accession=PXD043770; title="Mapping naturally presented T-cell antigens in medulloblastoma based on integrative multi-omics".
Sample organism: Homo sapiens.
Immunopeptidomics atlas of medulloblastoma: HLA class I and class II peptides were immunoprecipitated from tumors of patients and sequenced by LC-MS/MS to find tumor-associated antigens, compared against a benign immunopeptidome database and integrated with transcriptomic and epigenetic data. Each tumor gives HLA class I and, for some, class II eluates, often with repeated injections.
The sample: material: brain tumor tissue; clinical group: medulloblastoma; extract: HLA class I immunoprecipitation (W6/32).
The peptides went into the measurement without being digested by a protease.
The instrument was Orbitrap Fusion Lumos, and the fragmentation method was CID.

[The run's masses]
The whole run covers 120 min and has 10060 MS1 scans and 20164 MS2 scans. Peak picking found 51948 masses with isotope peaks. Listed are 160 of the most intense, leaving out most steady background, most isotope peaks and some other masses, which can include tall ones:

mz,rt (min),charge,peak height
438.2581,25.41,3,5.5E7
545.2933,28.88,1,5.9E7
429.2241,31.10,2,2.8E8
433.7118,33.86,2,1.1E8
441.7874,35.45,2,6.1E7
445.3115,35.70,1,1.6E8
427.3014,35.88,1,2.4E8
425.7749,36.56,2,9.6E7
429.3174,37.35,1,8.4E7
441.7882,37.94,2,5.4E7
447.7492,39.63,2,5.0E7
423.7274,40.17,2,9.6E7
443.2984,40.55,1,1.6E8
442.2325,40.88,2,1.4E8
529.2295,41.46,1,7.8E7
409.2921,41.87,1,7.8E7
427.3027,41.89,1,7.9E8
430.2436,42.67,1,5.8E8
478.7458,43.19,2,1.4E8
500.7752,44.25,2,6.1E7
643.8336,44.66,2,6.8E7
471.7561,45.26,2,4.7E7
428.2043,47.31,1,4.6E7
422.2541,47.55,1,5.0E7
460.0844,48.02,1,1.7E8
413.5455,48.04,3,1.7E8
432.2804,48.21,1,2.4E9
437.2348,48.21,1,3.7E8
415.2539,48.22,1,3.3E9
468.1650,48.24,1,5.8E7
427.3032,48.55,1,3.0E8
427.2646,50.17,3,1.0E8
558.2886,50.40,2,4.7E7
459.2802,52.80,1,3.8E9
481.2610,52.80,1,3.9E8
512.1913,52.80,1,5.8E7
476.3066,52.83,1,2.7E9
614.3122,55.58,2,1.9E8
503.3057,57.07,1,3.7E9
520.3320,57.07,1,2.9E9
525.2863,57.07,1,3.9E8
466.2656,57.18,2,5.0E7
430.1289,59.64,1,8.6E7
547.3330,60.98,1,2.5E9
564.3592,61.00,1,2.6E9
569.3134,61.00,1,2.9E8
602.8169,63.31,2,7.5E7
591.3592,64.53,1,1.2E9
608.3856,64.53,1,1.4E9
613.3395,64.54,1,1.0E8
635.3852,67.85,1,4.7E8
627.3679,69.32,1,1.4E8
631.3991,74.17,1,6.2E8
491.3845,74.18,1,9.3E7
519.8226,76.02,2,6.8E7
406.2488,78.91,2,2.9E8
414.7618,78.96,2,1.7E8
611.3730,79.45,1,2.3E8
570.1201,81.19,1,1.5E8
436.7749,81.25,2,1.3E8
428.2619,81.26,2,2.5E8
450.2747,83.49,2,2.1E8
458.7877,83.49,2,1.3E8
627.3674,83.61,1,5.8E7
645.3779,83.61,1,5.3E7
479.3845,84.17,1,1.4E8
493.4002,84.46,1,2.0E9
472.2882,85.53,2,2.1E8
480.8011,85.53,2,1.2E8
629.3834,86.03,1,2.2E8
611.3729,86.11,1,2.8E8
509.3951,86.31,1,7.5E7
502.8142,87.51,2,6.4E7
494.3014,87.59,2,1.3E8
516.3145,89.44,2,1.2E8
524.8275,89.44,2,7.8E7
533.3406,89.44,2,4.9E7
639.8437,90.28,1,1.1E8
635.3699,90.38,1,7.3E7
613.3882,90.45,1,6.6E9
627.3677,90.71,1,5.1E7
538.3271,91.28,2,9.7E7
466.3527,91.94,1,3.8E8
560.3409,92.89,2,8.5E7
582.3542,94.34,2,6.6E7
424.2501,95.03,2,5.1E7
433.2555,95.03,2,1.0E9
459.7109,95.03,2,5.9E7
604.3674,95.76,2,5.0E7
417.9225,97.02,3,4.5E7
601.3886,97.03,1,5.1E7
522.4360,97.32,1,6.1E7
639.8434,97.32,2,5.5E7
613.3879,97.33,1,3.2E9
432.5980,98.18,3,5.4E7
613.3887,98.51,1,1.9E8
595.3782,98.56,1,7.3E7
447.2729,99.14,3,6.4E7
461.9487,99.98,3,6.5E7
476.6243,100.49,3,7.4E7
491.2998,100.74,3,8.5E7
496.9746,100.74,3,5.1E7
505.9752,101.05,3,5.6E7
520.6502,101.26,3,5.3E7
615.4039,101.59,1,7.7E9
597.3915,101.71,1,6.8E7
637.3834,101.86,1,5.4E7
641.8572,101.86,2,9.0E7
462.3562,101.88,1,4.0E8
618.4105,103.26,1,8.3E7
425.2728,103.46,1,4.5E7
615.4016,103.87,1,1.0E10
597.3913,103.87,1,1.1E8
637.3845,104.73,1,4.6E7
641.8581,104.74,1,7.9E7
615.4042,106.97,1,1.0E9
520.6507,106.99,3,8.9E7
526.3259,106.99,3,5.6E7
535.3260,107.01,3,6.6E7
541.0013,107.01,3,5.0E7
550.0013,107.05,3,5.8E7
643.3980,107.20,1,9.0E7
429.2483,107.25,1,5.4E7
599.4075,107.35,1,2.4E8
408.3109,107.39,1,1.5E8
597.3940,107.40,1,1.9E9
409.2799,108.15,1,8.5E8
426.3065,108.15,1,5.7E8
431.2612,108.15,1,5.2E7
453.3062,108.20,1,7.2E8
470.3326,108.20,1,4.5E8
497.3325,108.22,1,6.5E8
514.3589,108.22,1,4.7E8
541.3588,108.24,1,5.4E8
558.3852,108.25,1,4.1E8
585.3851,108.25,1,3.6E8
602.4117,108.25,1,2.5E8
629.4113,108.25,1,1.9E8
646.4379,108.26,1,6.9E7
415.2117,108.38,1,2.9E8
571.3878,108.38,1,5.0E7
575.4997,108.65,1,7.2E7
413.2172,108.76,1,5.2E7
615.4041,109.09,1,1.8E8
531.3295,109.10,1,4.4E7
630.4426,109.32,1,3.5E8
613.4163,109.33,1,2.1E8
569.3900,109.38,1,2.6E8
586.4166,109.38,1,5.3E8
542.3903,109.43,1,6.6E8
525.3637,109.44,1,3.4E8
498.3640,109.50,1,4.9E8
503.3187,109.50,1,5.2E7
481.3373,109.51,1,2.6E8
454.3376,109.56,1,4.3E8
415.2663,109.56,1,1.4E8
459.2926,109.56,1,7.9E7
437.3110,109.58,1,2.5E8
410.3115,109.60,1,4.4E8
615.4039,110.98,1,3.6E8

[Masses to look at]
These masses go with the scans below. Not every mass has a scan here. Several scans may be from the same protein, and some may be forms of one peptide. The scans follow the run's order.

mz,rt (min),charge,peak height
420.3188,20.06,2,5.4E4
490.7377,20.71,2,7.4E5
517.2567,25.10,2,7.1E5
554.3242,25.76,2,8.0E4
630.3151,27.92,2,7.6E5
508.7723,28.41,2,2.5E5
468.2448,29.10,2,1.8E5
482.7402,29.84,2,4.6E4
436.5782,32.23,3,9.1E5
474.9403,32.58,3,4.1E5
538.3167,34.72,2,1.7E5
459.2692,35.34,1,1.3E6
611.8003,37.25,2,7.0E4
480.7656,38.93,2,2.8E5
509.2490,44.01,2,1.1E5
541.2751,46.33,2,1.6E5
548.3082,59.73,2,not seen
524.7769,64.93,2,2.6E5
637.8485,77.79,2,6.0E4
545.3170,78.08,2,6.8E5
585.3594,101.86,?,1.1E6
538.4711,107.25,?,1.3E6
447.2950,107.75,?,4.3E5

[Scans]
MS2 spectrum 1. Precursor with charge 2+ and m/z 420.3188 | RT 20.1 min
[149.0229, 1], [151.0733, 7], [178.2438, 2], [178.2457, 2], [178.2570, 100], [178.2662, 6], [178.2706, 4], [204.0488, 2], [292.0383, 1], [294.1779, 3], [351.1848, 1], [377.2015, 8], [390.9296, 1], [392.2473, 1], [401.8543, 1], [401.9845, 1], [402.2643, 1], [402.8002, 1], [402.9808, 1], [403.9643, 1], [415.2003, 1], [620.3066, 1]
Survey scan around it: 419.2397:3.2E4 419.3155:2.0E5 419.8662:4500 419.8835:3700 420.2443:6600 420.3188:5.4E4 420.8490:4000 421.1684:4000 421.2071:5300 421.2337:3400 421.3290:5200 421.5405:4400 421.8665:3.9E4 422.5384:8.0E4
Assignments: none made
Rank 1: unidentified

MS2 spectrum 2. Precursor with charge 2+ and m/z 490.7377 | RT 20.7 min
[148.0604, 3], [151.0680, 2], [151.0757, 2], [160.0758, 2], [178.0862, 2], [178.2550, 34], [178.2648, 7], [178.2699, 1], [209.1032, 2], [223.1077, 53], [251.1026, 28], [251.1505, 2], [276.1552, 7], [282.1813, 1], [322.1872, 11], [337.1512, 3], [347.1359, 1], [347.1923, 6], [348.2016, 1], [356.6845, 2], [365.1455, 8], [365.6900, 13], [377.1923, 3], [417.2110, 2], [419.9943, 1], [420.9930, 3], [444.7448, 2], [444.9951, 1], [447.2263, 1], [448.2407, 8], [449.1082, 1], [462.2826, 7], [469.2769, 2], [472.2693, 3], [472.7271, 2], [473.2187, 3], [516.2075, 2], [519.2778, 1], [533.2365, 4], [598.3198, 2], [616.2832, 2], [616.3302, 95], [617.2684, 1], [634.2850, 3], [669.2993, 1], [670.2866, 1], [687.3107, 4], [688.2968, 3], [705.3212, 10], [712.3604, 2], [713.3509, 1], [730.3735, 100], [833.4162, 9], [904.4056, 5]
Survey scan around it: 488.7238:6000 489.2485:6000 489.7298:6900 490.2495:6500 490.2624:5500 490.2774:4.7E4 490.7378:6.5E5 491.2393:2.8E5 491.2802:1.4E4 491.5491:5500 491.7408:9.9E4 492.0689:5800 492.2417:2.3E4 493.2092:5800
Assignments: y1 = 148.0604; y2 = 276.1552; y3 = 347.1923; y4 = 448.2407; y5 = 519.2778; y6 = 616.3302; y7 = 730.3735; y7(2+) = 365.6900; y8(2+) = 447.2263; b2 = 251.1026; b3 = 365.1455; b5 = 533.2365; b6 = 634.2850; b7 = 705.3212; b8 = 833.4162; b8(2+) = 417.2110; y6-18 = 598.3198; y7-18 = 712.3604; y7-17 = 713.3509; y7-18(2+) = 356.6845; b3-18 = 347.1359; b5-17 = 516.2075; b7-18 = 687.3107; b7-17 = 688.2968; a2 = 223.1077; a3 = 337.1512; int PATAK = 469.2769
Rank 1: SYNPATAKE
Probability correct: 99%
From: Carbonic anhydrase 1 (CA1, P00915)

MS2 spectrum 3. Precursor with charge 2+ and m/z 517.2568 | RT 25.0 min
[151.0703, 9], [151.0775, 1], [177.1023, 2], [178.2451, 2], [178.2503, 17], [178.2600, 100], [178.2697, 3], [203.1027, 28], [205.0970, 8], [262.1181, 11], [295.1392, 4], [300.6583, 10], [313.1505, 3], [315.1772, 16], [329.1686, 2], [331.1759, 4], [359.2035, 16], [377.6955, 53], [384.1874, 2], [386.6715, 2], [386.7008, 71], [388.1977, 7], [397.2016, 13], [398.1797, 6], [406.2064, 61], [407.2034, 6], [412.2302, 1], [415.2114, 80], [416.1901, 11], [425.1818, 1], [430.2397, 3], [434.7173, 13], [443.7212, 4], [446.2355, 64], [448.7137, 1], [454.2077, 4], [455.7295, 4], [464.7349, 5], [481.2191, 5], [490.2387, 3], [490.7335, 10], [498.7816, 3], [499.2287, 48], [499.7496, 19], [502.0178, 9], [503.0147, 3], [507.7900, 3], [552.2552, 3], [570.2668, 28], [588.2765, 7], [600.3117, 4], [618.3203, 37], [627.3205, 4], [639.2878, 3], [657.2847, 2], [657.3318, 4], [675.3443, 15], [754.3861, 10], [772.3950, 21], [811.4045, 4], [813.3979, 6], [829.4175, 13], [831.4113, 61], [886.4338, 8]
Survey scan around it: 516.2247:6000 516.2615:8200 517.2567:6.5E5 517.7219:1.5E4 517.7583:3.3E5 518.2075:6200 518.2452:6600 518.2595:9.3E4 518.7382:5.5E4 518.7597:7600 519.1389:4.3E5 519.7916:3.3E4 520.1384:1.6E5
Assignments: y2 = 203.1027; y3 = 359.2035; y4 = 446.2355; y6 = 618.3203; y7 = 675.3443; y8 = 772.3950; y8(2+) = 386.7008; y9 = 829.4175; y9(2+) = 415.2114; y10 = 886.4338; y10(2+) = 443.7212; b2 = 205.0970; b3 = 262.1181; b5 = 416.1901; b7 = 588.2765; b9 = 831.4113; b10(2+) = 464.7349; y6-18 = 600.3117; y6-18(2+) = 300.6583; y7-18 = 657.3318; y7-18(2+) = 329.1686; y8-18 = 754.3861; y8-18(2+) = 377.6955; y9-18 = 811.4045; y9-18(2+) = 406.2064; y10-18(2+) = 434.7173; b5-18 = 398.1797; b6-18 = 499.2287; b7-18 = 570.2668; b9-18 = 813.3979; b9-18(2+) = 407.2034; b10-18(2+) = 455.7295; a2 = 177.1023; a5 = 388.1977; int GPGT = 313.1505; int ASR = 315.1772; int ASRP = 412.2302
Rank 1: FGGPGTASRPS
Probability correct: 99%
From: Vimentin (VIM, P08670)

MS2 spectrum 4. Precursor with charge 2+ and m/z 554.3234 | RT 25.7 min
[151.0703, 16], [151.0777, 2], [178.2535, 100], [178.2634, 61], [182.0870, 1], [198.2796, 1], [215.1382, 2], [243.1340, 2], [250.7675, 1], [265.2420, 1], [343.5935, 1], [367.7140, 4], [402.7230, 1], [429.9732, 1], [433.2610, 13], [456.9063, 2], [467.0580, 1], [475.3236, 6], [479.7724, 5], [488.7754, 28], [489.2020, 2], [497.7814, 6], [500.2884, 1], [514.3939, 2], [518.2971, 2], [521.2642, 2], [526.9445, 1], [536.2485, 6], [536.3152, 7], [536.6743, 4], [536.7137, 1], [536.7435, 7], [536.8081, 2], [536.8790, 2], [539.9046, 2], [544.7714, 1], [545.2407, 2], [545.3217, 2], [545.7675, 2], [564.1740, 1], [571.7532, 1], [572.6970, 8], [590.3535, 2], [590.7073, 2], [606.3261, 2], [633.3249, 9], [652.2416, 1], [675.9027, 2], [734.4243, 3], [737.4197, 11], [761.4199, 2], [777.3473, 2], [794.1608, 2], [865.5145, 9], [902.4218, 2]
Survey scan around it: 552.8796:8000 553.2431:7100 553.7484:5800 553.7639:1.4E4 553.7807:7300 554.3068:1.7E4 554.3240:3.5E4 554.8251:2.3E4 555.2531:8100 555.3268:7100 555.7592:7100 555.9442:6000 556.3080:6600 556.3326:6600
Assignments: y4 = 475.3236; y5 = 590.3535; y6 = 737.4197; y7 = 865.5145; y7(2+) = 433.2610; y8(2+) = 497.7814; b2 = 243.1340; b4 = 518.2971; b5 = 633.3249; b6 = 761.4199; b8(2+) = 488.7754; b4-18 = 500.2884; b8-18(2+) = 479.7724; a2 = 215.1382; precursor-18(2+) = 545.3217
Rank 1: IEKFDKSKL
Probability correct: 99%
From: Thymosin beta-4 (TMSB4X, P62328) (or a close relative)

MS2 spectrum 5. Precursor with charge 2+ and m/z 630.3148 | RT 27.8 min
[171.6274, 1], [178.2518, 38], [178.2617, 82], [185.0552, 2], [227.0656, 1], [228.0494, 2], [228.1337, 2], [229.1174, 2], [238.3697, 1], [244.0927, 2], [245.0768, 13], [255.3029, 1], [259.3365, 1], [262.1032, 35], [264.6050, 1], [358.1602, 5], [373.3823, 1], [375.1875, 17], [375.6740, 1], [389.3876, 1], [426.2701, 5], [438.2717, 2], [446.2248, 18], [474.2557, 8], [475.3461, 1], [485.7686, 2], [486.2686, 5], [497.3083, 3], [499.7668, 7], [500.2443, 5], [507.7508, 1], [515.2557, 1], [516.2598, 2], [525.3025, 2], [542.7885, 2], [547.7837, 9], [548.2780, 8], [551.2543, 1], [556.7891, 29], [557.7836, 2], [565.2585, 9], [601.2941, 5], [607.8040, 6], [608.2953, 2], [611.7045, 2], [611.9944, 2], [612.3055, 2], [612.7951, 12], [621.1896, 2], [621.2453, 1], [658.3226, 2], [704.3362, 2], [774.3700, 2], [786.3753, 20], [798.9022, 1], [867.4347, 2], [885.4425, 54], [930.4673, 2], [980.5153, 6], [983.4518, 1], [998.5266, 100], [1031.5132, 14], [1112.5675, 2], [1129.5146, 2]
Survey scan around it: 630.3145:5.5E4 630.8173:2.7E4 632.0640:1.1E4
Assignments: y2 = 262.1032; y3 = 375.1875; y4 = 474.2557; y7 = 774.3700; y8 = 930.4673; y9 = 1031.5132; y9(2+) = 516.2598; b2 = 229.1174; b4 = 486.2686; b5 = 601.2941; b7 = 786.3753; b8 = 885.4425; b9 = 998.5266; b9(2+) = 499.7668; b10 = 1112.5675; b10(2+) = 556.7891; y2-18 = 244.0927; y2-17 = 245.0768; y3-17 = 358.1602; y9-17(2+) = 507.7508; b8-18 = 867.4347; b9-18 = 980.5153; b10-18(2+) = 547.7837; b10-17(2+) = 548.2780; int QV = 228.1337
Rank 1: VETRDGQVINE
Probability correct: 99%
From: Vimentin (VIM, P08670)

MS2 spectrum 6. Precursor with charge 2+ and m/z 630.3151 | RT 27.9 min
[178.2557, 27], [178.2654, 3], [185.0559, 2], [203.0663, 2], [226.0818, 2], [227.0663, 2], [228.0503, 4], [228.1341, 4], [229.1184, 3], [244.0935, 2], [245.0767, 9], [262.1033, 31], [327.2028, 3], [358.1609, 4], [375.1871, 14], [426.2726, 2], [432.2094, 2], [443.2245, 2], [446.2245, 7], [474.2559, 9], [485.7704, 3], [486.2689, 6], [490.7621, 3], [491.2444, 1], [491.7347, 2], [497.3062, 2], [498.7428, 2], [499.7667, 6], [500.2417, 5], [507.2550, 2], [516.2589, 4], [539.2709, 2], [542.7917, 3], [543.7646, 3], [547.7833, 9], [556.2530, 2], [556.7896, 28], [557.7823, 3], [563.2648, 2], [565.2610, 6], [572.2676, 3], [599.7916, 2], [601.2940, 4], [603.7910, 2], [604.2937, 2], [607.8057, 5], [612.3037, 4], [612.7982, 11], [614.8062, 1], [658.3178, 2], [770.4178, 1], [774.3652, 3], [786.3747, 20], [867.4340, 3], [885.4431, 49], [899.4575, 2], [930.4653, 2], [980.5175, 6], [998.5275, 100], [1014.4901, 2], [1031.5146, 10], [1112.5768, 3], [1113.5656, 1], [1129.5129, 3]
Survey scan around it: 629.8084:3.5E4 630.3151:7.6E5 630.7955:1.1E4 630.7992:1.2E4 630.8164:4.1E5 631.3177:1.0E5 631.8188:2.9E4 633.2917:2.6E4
Same precursor as scan 5 and at about the same time. Recurring here: scan 5's b10(2+), y2, y3, y4, y7, y8, y9 and y9(2+).
Assignments: y2 = 262.1033; y3 = 375.1871; y4 = 474.2559; y7 = 774.3652; y8 = 930.4653; y9 = 1031.5146; y9(2+) = 516.2589; b2 = 229.1184; b4 = 486.2689; b5 = 601.2940; b6 = 658.3178; b7 = 786.3747; b8 = 885.4431; b8(2+) = 443.2245; b9 = 998.5275; b9(2+) = 499.7667; b10 = 1112.5768; b10(2+) = 556.7896; y2-18 = 244.0935; y2-17 = 245.0767; y3-17 = 358.1609; y9-17 = 1014.4901; y9-18(2+) = 507.2550; y10-17(2+) = 572.2676; b8-18 = 867.4340; b9-18 = 980.5175; b9-18(2+) = 490.7621; b10-18(2+) = 547.7833; int QV = 228.1341; int VIN = 327.2028
Rank 1: VETRDGQVINE
Probability correct: 99%
From: Vimentin (VIM, P08670)

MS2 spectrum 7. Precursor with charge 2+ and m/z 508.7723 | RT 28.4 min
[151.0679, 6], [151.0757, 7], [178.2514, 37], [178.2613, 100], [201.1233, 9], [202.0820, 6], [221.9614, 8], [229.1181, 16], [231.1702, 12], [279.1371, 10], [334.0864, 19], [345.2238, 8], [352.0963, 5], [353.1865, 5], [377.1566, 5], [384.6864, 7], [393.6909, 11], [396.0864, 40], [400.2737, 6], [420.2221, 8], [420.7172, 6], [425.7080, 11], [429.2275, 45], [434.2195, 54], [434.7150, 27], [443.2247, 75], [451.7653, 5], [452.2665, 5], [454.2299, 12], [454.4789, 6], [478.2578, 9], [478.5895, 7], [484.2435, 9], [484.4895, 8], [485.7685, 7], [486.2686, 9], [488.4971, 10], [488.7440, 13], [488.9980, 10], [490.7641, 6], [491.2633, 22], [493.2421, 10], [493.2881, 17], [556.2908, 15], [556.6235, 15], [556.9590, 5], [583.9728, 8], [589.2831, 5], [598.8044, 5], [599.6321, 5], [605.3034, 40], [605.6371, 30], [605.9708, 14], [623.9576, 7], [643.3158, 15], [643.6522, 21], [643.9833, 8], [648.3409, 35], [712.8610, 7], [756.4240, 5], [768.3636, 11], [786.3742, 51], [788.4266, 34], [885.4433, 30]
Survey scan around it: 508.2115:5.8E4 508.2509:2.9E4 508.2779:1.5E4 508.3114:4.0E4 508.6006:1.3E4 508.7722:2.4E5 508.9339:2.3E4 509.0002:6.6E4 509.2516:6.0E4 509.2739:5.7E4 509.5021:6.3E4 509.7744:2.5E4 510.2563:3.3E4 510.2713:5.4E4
Against scan 5, this peptide measures about 243.09 Da lighter. The peaks in common include that scan's b2, b4, b7 and b8. Moved by the same mass: that scan's y4 to 231.1702 (y2 here), y9 to 788.4266 (y7 here).
Assignments: y2 = 231.1702; y7 = 788.4266; b2 = 229.1181; b4 = 486.2686; b7 = 786.3742; b7(2+) = 393.6909; b8 = 885.4433; b8(2+) = 443.2247; b7-18 = 768.3636; b7-18(2+) = 384.6864; b8-18(2+) = 434.2195; b8-17(2+) = 434.7150; a2 = 201.1233
Rank 1: VETRDGQVI
Probability correct: 95%
From: Vimentin (VIM, P08670)

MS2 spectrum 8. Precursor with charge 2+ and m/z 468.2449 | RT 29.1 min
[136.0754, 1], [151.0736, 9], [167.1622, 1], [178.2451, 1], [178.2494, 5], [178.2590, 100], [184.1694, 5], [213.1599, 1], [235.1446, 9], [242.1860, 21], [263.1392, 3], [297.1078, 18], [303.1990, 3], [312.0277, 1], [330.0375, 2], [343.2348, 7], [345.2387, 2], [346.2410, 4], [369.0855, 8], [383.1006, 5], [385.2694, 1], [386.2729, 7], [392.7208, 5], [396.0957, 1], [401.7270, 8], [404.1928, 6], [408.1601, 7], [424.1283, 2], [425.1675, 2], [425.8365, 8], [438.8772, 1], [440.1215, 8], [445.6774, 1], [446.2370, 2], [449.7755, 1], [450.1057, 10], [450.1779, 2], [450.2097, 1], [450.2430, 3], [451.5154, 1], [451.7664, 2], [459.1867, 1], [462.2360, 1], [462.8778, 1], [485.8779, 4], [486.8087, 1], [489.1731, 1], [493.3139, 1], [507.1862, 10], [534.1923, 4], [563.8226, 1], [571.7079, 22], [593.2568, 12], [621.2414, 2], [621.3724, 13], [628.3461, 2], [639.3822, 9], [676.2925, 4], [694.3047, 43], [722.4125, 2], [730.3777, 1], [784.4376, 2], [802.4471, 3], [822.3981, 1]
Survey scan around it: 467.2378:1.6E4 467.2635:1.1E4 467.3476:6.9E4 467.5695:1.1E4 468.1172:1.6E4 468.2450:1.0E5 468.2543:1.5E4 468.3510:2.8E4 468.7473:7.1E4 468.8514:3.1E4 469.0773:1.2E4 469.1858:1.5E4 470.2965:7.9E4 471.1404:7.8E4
Assignments: y2 = 297.1078; y3 = 425.1675; y5 = 593.2568; y6 = 694.3047; y7 = 822.3981; b2 = 242.1860; b3 = 343.2348; b6 = 639.3822; b7 = 802.4471; b7(2+) = 401.7270; y6-18 = 676.2925; b5-18 = 493.3139; b6-18 = 621.3724; b7-18 = 784.4376; b7-18(2+) = 392.7208; immonium Y = 136.0754
Rank 1: LKTPAQYD
Probability correct: 99%
From: Annexin A2 (ANXA2, P07355) (or a close relative)

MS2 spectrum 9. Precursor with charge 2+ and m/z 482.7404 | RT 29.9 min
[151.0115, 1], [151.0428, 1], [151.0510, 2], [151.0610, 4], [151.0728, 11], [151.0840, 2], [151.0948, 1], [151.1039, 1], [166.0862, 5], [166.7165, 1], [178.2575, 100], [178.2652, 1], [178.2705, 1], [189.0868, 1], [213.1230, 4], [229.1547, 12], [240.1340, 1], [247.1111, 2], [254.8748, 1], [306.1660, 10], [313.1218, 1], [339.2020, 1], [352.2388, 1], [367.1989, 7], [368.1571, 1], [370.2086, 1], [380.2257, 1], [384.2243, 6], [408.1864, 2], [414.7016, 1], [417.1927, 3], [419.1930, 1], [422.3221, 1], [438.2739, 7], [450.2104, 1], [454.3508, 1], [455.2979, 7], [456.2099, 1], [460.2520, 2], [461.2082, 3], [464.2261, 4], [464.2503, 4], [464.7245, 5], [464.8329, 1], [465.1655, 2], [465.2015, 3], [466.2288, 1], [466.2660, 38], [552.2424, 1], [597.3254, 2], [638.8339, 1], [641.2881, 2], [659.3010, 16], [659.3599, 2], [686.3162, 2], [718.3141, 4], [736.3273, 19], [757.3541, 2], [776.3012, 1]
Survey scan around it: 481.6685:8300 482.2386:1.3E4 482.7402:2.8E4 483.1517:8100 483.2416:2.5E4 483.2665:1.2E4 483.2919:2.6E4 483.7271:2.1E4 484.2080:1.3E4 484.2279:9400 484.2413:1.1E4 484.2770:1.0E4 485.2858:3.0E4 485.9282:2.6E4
Assignments: y2 = 229.1547; y6 = 597.3254; b3 = 368.1571; b5 = 552.2424; b7 = 736.3273; b8(2+) = 417.1927; b7-18 = 718.3141; b8-18(2+) = 408.1864
Rank 1: TEHPSPSPL
Probability correct: 90%
From: Heterogeneous nuclear ribonucleoproteins C1/C2 (HNRNPC, P07910)

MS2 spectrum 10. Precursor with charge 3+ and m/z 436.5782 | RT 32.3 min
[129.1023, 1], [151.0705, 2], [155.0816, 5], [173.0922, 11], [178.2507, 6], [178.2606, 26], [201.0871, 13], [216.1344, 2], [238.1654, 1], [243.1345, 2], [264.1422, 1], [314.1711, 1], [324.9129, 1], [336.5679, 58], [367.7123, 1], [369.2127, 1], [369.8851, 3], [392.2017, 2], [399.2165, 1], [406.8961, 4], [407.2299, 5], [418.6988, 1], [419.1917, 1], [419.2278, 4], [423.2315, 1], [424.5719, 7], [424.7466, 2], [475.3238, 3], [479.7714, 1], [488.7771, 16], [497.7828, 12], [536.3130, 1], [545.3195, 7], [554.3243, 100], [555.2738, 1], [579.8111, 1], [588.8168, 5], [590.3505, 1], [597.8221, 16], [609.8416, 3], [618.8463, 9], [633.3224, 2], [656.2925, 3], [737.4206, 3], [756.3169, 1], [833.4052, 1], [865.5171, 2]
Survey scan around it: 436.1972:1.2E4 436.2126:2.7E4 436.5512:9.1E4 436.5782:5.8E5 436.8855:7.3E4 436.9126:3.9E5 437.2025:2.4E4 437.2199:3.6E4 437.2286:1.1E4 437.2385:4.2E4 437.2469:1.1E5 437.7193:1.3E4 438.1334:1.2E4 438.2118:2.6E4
Compared with scan 4, this peptide measures about 200.08 Da heavier. The peaks in common include that scan's y4, y5, y6, y7 and y8(2+). Moved by the same mass, divided by the ion's charge: scan 4's b5 to 833.4052 (b7 here), b8(2+) to 588.8168 (b10(2+) here).
Assignments: y4 = 475.3238; y4(2+) = 238.1654; y5 = 590.3505; y6 = 737.4206; y6(2+) = 369.2127; y7 = 865.5171; y8(2+) = 497.7828; y9(2+) = 554.3243; y9(3+) = 369.8851; y10(2+) = 618.8463; b2 = 201.0871; b3 = 314.1711; b7 = 833.4052; b10(2+) = 588.8168; y7-17(2+) = 424.7466; y8-18(2+) = 488.7771; y9-18(2+) = 545.3195; y10-18(2+) = 609.8416; b10-18(2+) = 579.8111; a2 = 173.0922; int KS = 216.1344; int EI = 243.1345
Rank 1: AEIEKFDKSKL
Probability correct: 99%
From: Thymosin beta-4 (TMSB4X, P62328) (or a close relative)

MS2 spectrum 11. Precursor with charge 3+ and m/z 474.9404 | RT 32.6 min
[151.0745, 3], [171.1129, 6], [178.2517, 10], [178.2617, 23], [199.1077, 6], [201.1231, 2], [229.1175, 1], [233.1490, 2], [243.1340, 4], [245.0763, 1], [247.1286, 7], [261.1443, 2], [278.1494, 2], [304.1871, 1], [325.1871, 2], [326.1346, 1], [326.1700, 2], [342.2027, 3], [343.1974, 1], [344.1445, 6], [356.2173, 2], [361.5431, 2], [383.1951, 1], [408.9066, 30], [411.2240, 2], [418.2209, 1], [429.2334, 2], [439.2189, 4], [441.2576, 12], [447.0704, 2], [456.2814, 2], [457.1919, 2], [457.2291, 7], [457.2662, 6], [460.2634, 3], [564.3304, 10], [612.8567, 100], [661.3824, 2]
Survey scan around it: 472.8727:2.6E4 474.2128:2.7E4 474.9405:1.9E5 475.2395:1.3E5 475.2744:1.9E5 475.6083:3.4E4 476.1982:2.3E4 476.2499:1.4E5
Assignments: none made
Rank 1: no confident match

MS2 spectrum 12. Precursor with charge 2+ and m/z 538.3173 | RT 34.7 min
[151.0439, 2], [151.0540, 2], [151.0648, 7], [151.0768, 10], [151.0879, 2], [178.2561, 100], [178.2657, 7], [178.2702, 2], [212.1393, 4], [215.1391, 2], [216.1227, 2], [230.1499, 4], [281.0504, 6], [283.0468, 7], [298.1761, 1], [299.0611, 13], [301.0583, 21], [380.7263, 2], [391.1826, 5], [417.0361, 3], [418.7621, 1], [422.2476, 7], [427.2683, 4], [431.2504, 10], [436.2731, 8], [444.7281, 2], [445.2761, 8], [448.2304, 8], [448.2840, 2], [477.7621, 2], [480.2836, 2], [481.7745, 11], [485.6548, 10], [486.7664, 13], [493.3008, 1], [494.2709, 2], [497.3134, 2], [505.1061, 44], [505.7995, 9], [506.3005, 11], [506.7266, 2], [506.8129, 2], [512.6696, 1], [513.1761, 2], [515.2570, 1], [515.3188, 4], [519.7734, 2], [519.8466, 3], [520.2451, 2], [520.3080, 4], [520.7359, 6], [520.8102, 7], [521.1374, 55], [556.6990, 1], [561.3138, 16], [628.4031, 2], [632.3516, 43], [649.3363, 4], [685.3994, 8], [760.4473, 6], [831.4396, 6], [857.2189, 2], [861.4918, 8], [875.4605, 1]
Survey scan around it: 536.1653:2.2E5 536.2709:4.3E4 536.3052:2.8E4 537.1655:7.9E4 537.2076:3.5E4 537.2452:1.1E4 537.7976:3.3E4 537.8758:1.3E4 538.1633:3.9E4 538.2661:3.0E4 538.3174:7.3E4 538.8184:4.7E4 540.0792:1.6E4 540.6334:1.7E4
Assignments: y3 = 448.2304; y4 = 561.3138; y5 = 632.3516; y6 = 760.4473; y6(2+) = 380.7263; y7 = 861.4918; y7(2+) = 431.2504; y8(2+) = 481.7745; b2 = 215.1391; b5 = 515.3188; b6 = 628.4031; b8(2+) = 436.2731; y7-18(2+) = 422.2476; b3-18 = 298.1761; b5-18 = 497.3134; b8-18(2+) = 427.2683
Rank 1: ITTKAISRW
Probability correct: 99%
From: T-complex protein 1 subunit gamma (CCT3, P49368)

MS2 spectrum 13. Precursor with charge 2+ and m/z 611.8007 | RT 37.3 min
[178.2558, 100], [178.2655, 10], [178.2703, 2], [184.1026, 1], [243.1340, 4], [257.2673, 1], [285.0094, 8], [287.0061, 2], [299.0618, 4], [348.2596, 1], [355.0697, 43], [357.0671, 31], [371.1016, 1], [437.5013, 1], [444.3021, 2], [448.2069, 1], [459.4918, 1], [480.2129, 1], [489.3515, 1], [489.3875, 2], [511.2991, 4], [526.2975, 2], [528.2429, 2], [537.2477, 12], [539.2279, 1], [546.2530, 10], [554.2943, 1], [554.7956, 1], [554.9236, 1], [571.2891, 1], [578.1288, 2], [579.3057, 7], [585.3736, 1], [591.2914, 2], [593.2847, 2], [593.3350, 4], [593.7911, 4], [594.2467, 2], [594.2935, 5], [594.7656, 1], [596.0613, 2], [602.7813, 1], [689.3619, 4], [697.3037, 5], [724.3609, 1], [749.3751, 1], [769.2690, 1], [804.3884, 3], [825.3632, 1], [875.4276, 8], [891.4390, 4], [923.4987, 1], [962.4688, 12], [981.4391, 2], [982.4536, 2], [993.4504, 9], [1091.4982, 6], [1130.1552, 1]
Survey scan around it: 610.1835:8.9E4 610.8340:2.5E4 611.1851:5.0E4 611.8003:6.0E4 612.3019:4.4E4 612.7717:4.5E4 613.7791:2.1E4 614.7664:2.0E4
Assignments: y6 = 697.3037; y7 = 825.3632; y9 = 993.4504; b5 = 526.2975; b6 = 689.3619; b7 = 804.3884; b8 = 875.4276; b10 = 1091.4982; b10(2+) = 546.2530; y2-18 = 243.1340; b10-18(2+) = 537.2477
Rank 1: KTPAQYDASEL
Probability correct: 99%
From: Annexin A2 (ANXA2, P07355) (or a close relative)

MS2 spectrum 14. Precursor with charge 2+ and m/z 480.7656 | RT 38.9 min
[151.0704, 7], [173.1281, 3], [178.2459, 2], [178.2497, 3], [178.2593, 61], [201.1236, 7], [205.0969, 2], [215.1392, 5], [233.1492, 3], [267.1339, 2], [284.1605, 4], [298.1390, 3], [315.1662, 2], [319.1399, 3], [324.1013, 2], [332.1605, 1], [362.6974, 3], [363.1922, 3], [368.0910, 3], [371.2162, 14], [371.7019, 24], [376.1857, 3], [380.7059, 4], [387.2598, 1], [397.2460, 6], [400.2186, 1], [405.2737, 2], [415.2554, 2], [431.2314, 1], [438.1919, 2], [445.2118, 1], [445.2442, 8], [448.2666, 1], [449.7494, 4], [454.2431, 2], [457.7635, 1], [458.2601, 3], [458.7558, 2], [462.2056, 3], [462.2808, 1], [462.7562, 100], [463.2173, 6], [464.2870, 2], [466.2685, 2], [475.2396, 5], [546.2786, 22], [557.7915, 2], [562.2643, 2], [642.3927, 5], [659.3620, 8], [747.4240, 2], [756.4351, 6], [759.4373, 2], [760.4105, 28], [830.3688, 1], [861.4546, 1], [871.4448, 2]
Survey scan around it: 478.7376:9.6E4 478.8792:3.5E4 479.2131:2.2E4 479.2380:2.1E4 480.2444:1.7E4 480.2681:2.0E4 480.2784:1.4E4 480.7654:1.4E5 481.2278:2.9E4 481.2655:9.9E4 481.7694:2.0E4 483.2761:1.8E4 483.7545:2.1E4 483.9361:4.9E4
Assignments: y1 = 205.0969; y2 = 319.1399; y3 = 475.2396; y4 = 546.2786; y5 = 659.3620; y6 = 760.4105; y6(2+) = 380.7059; y7 = 861.4546; y7(2+) = 431.2314; b2 = 201.1236; b4 = 415.2554; b6 = 642.3927; b7 = 756.4351; y6-18(2+) = 371.7019; b3-18 = 284.1605; b4-18 = 397.2460; a2 = 173.1281; a4 = 387.2598
Rank 1: VTTIARNW
Probability correct: 99%
From: Protein transport protein Sec23A (SEC23A, Q15436) (or a close relative)

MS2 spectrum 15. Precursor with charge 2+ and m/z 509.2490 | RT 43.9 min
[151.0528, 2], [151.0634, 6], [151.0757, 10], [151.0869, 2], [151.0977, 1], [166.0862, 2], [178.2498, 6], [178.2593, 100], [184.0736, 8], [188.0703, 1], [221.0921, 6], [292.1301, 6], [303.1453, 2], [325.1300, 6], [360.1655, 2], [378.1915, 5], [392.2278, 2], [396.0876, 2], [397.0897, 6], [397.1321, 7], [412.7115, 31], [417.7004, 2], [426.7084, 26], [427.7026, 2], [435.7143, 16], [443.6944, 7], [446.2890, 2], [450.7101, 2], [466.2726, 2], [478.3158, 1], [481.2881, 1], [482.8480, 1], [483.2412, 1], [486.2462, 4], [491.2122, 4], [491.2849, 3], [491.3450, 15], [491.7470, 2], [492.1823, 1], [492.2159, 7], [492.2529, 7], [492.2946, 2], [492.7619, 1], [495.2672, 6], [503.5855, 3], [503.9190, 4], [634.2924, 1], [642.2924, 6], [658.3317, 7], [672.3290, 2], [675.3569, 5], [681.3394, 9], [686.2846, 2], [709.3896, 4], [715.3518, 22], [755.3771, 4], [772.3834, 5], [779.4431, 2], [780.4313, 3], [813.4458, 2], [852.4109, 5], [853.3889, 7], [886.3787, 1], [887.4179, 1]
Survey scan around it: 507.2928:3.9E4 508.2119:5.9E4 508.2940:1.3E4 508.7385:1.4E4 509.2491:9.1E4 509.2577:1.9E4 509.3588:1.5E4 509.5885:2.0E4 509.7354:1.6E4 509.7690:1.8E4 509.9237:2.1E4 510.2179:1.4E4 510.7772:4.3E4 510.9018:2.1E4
Assignments: y1 = 166.0862; y2 = 303.1453; y3 = 360.1655; b4 = 495.2672; b5 = 658.3317; b6 = 715.3518; b7 = 852.4109; b7(2+) = 426.7084; b7-18(2+) = 417.7004
Rank 1: [-17.0265]-QINRYGHF
Probability correct: 95%
From: Transmembrane glycoprotein NMB (GPNMB, Q14956)

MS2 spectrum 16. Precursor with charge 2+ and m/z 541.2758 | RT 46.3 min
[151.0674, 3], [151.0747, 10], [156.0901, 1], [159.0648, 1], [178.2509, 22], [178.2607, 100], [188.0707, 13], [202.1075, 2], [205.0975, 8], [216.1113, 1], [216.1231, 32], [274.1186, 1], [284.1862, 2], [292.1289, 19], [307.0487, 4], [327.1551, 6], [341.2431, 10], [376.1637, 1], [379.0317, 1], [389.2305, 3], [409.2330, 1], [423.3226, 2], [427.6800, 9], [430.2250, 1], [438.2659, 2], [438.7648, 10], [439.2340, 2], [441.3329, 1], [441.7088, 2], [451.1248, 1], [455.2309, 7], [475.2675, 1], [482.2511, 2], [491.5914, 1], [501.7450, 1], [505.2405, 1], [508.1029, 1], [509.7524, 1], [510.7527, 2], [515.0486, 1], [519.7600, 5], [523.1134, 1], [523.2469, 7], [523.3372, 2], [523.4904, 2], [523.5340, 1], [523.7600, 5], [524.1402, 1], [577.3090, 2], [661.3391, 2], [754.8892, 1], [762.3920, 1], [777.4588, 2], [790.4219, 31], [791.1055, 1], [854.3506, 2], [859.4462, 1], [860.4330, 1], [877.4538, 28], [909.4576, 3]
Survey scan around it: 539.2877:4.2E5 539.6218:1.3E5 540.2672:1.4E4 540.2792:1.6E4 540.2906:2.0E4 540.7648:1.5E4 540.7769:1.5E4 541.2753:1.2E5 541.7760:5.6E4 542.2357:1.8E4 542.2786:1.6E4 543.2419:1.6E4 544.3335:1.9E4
Assignments: y1 = 205.0975; y2 = 292.1289; y4 = 505.2405; y5 = 661.3391; y6 = 762.3920; y7 = 909.4576; y7(2+) = 455.2309; b5 = 577.3090; b7 = 790.4219; b8 = 877.4538; b8(2+) = 439.2340; y2-18 = 274.1186; b8-18 = 859.4462; b8-17 = 860.4330; b8-18(2+) = 430.2250
Rank 1: ATFTRNVSW
Probability correct: 99%
From: Zinc finger protein 555 (ZNF555, Q8NEP9)

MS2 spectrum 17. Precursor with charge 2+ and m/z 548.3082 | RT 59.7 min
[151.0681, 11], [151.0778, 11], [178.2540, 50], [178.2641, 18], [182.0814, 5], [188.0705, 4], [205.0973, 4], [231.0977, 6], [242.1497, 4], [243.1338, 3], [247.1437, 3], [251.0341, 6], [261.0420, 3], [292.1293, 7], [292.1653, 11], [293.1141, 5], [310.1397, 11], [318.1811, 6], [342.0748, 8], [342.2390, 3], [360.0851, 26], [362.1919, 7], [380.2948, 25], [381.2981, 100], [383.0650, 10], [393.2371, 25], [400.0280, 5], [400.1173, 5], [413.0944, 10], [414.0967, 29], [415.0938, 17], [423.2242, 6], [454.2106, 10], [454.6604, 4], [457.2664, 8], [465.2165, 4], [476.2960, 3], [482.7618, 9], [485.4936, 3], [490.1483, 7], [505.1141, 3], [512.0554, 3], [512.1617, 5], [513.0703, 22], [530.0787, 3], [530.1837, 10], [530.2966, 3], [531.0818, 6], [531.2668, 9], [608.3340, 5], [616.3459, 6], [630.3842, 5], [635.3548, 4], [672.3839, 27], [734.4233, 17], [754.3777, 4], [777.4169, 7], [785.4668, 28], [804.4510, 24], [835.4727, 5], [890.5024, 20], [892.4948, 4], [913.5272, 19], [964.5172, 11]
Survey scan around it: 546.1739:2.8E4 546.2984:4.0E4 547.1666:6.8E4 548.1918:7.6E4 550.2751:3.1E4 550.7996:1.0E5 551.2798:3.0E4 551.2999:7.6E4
Assignments: y3 = 362.1919; y5 = 608.3340; y7 = 804.4510; b2 = 292.1653; b5 = 635.3548; b5(2+) = 318.1811; b6 = 734.4233; b7 = 835.4727; b8 = 964.5172; b8(2+) = 482.7618; y2-18 = 243.1338
Rank 1: YKPVFVTEI
Probability correct: 90%
From: Staphylococcal nuclease domain-containing protein 1 (SND1, Q7KZF4)

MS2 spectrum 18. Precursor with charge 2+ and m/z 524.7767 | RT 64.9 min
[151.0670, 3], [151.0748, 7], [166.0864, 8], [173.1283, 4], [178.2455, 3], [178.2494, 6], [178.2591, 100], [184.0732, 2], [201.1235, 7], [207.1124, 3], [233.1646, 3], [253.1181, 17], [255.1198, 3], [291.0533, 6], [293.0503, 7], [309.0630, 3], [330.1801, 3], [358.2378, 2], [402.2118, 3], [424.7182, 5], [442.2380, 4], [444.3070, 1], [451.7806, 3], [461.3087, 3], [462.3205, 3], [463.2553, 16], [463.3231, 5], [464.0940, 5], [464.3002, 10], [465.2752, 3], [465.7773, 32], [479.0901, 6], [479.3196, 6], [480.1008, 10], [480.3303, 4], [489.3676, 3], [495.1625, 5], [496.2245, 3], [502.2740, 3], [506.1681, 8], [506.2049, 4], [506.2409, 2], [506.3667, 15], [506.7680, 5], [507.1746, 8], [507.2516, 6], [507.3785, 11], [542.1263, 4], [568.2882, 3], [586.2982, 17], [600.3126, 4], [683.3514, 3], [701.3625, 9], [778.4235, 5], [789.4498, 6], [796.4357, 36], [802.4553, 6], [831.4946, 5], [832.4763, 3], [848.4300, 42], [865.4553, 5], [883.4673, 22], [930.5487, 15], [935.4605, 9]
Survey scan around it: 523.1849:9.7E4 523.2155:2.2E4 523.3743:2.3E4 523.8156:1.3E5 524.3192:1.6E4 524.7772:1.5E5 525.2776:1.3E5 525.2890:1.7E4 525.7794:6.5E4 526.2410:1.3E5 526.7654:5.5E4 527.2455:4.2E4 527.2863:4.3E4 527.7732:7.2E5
Assignments: y1 = 166.0864; y2 = 253.1181; y4 = 463.2553; y5 = 600.3126; y6 = 701.3625; y7 = 848.4300; y7(2+) = 424.7182; y8 = 935.4605; b2 = 201.1235; b5 = 586.2982; b6 = 683.3514; b7 = 796.4357; b8 = 883.4673; b8(2+) = 442.2380; b3-18 = 330.1801; b5-18 = 568.2882; b7-18 = 778.4235; b8-18 = 865.4553; a2 = 173.1283
Rank 1: LSFTHPISF
Probability correct: 99%
From: Sister chromatid cohesion protein PDS5 homolog B (PDS5B, Q9NTI5)

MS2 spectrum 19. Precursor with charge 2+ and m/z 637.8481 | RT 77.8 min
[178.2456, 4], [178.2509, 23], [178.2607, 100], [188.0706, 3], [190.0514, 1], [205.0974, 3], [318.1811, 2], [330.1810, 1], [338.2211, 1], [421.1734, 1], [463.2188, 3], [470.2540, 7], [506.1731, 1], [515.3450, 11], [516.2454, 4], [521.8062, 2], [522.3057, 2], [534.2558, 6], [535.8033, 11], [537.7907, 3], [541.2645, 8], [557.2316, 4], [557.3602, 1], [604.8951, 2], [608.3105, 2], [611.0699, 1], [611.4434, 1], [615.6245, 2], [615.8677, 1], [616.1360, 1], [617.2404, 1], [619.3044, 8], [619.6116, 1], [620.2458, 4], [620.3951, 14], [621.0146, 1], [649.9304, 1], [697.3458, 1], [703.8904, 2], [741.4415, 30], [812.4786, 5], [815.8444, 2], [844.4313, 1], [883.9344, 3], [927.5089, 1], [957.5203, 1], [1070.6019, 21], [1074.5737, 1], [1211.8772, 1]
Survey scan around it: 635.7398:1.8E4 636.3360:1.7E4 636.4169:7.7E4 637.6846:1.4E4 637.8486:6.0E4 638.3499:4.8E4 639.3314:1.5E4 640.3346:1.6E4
Assignments: y1 = 205.0974; y2 = 318.1811; y6 = 741.4415; y7 = 812.4786; y8 = 927.5089; y9 = 1074.5737; y9(2+) = 537.7907; b4 = 463.2188; b5 = 534.2558; b8 = 844.4313; b9 = 957.5203; b10 = 1070.6019; b10(2+) = 535.8033; b3-18 = 330.1810; b5-18 = 516.2454; b9-18(2+) = 470.2540; int SFDA = 421.1734
Rank 1: LSFDAPGRLLW
Probability correct: 99%
From: WD repeat-containing protein 13 (WDR13, Q9H1Z4)

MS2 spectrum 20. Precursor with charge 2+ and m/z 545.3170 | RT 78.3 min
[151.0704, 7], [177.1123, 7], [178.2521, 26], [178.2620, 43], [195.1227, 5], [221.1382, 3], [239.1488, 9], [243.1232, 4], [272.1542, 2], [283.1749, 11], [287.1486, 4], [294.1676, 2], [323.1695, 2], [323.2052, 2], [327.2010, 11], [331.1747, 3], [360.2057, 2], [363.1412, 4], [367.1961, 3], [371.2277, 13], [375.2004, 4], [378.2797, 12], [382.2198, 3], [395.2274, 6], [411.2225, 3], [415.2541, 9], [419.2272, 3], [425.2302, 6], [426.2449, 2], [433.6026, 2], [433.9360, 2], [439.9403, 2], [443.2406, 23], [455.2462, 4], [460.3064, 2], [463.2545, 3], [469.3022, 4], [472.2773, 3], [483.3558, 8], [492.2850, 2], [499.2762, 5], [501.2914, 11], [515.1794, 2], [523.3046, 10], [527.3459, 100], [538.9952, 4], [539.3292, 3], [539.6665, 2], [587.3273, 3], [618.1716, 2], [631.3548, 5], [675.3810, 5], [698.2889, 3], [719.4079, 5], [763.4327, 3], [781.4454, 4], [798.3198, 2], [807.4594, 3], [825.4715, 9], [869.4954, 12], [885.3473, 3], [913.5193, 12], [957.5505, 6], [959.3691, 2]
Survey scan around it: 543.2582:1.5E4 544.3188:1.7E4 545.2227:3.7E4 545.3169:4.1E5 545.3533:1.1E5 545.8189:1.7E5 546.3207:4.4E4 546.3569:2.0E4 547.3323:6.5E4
Assignments: none made
Rank 1: no reliable match

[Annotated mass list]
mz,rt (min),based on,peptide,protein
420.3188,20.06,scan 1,unassigned,-
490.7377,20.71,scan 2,SYNPATAKE,CA1
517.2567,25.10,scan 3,FGGPGTASRPS,VIM
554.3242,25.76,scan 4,IEKFDKSKL,TMSB4X (or a close relative)
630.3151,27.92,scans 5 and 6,VETRDGQVINE,VIM
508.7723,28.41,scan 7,VETRDGQVI,VIM
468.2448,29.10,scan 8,LKTPAQYD,ANXA2 (or a close relative)
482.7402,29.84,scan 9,TEHPSPSPL,HNRNPC
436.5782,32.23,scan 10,AEIEKFDKSKL,TMSB4X (or a close relative)
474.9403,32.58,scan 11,unassigned,-
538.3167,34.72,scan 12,ITTKAISRW,CCT3
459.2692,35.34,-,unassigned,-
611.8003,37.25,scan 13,KTPAQYDASEL,ANXA2 (or a close relative)
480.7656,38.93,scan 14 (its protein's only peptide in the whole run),VTTIARNW,SEC23A (or a close relative) (rests on one peptide)
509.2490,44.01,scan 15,[-17.0265]-QINRYGHF,GPNMB
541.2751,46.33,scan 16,ATFTRNVSW,ZNF555
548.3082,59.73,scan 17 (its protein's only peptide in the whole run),YKPVFVTEI,SND1 (rests on one peptide)
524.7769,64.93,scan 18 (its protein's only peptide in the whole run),LSFTHPISF,PDS5B (rests on one peptide)
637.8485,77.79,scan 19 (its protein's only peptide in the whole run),LSFDAPGRLLW,WDR13 (rests on one peptide)
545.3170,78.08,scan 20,unassigned,-
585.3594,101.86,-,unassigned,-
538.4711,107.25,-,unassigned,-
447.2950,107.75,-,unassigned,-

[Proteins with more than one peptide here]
- Scans 3, 5, 6 and 7: 3 peptides of Vimentin (VIM, P08670). These scans cover residues 15-25 and 447-457 of its 466 residues.
- Scans 4 and 10: 2 peptides of Thymosin beta-4 (TMSB4X, P62328). These scans cover residues 8-18 of its 44 residues. Each could also come from a close relative.
- Scans 8 and 13: 2 peptides of Annexin A2 (ANXA2, P07355). These scans cover residues 103-114 of its 339 residues. Each could also come from a close relative.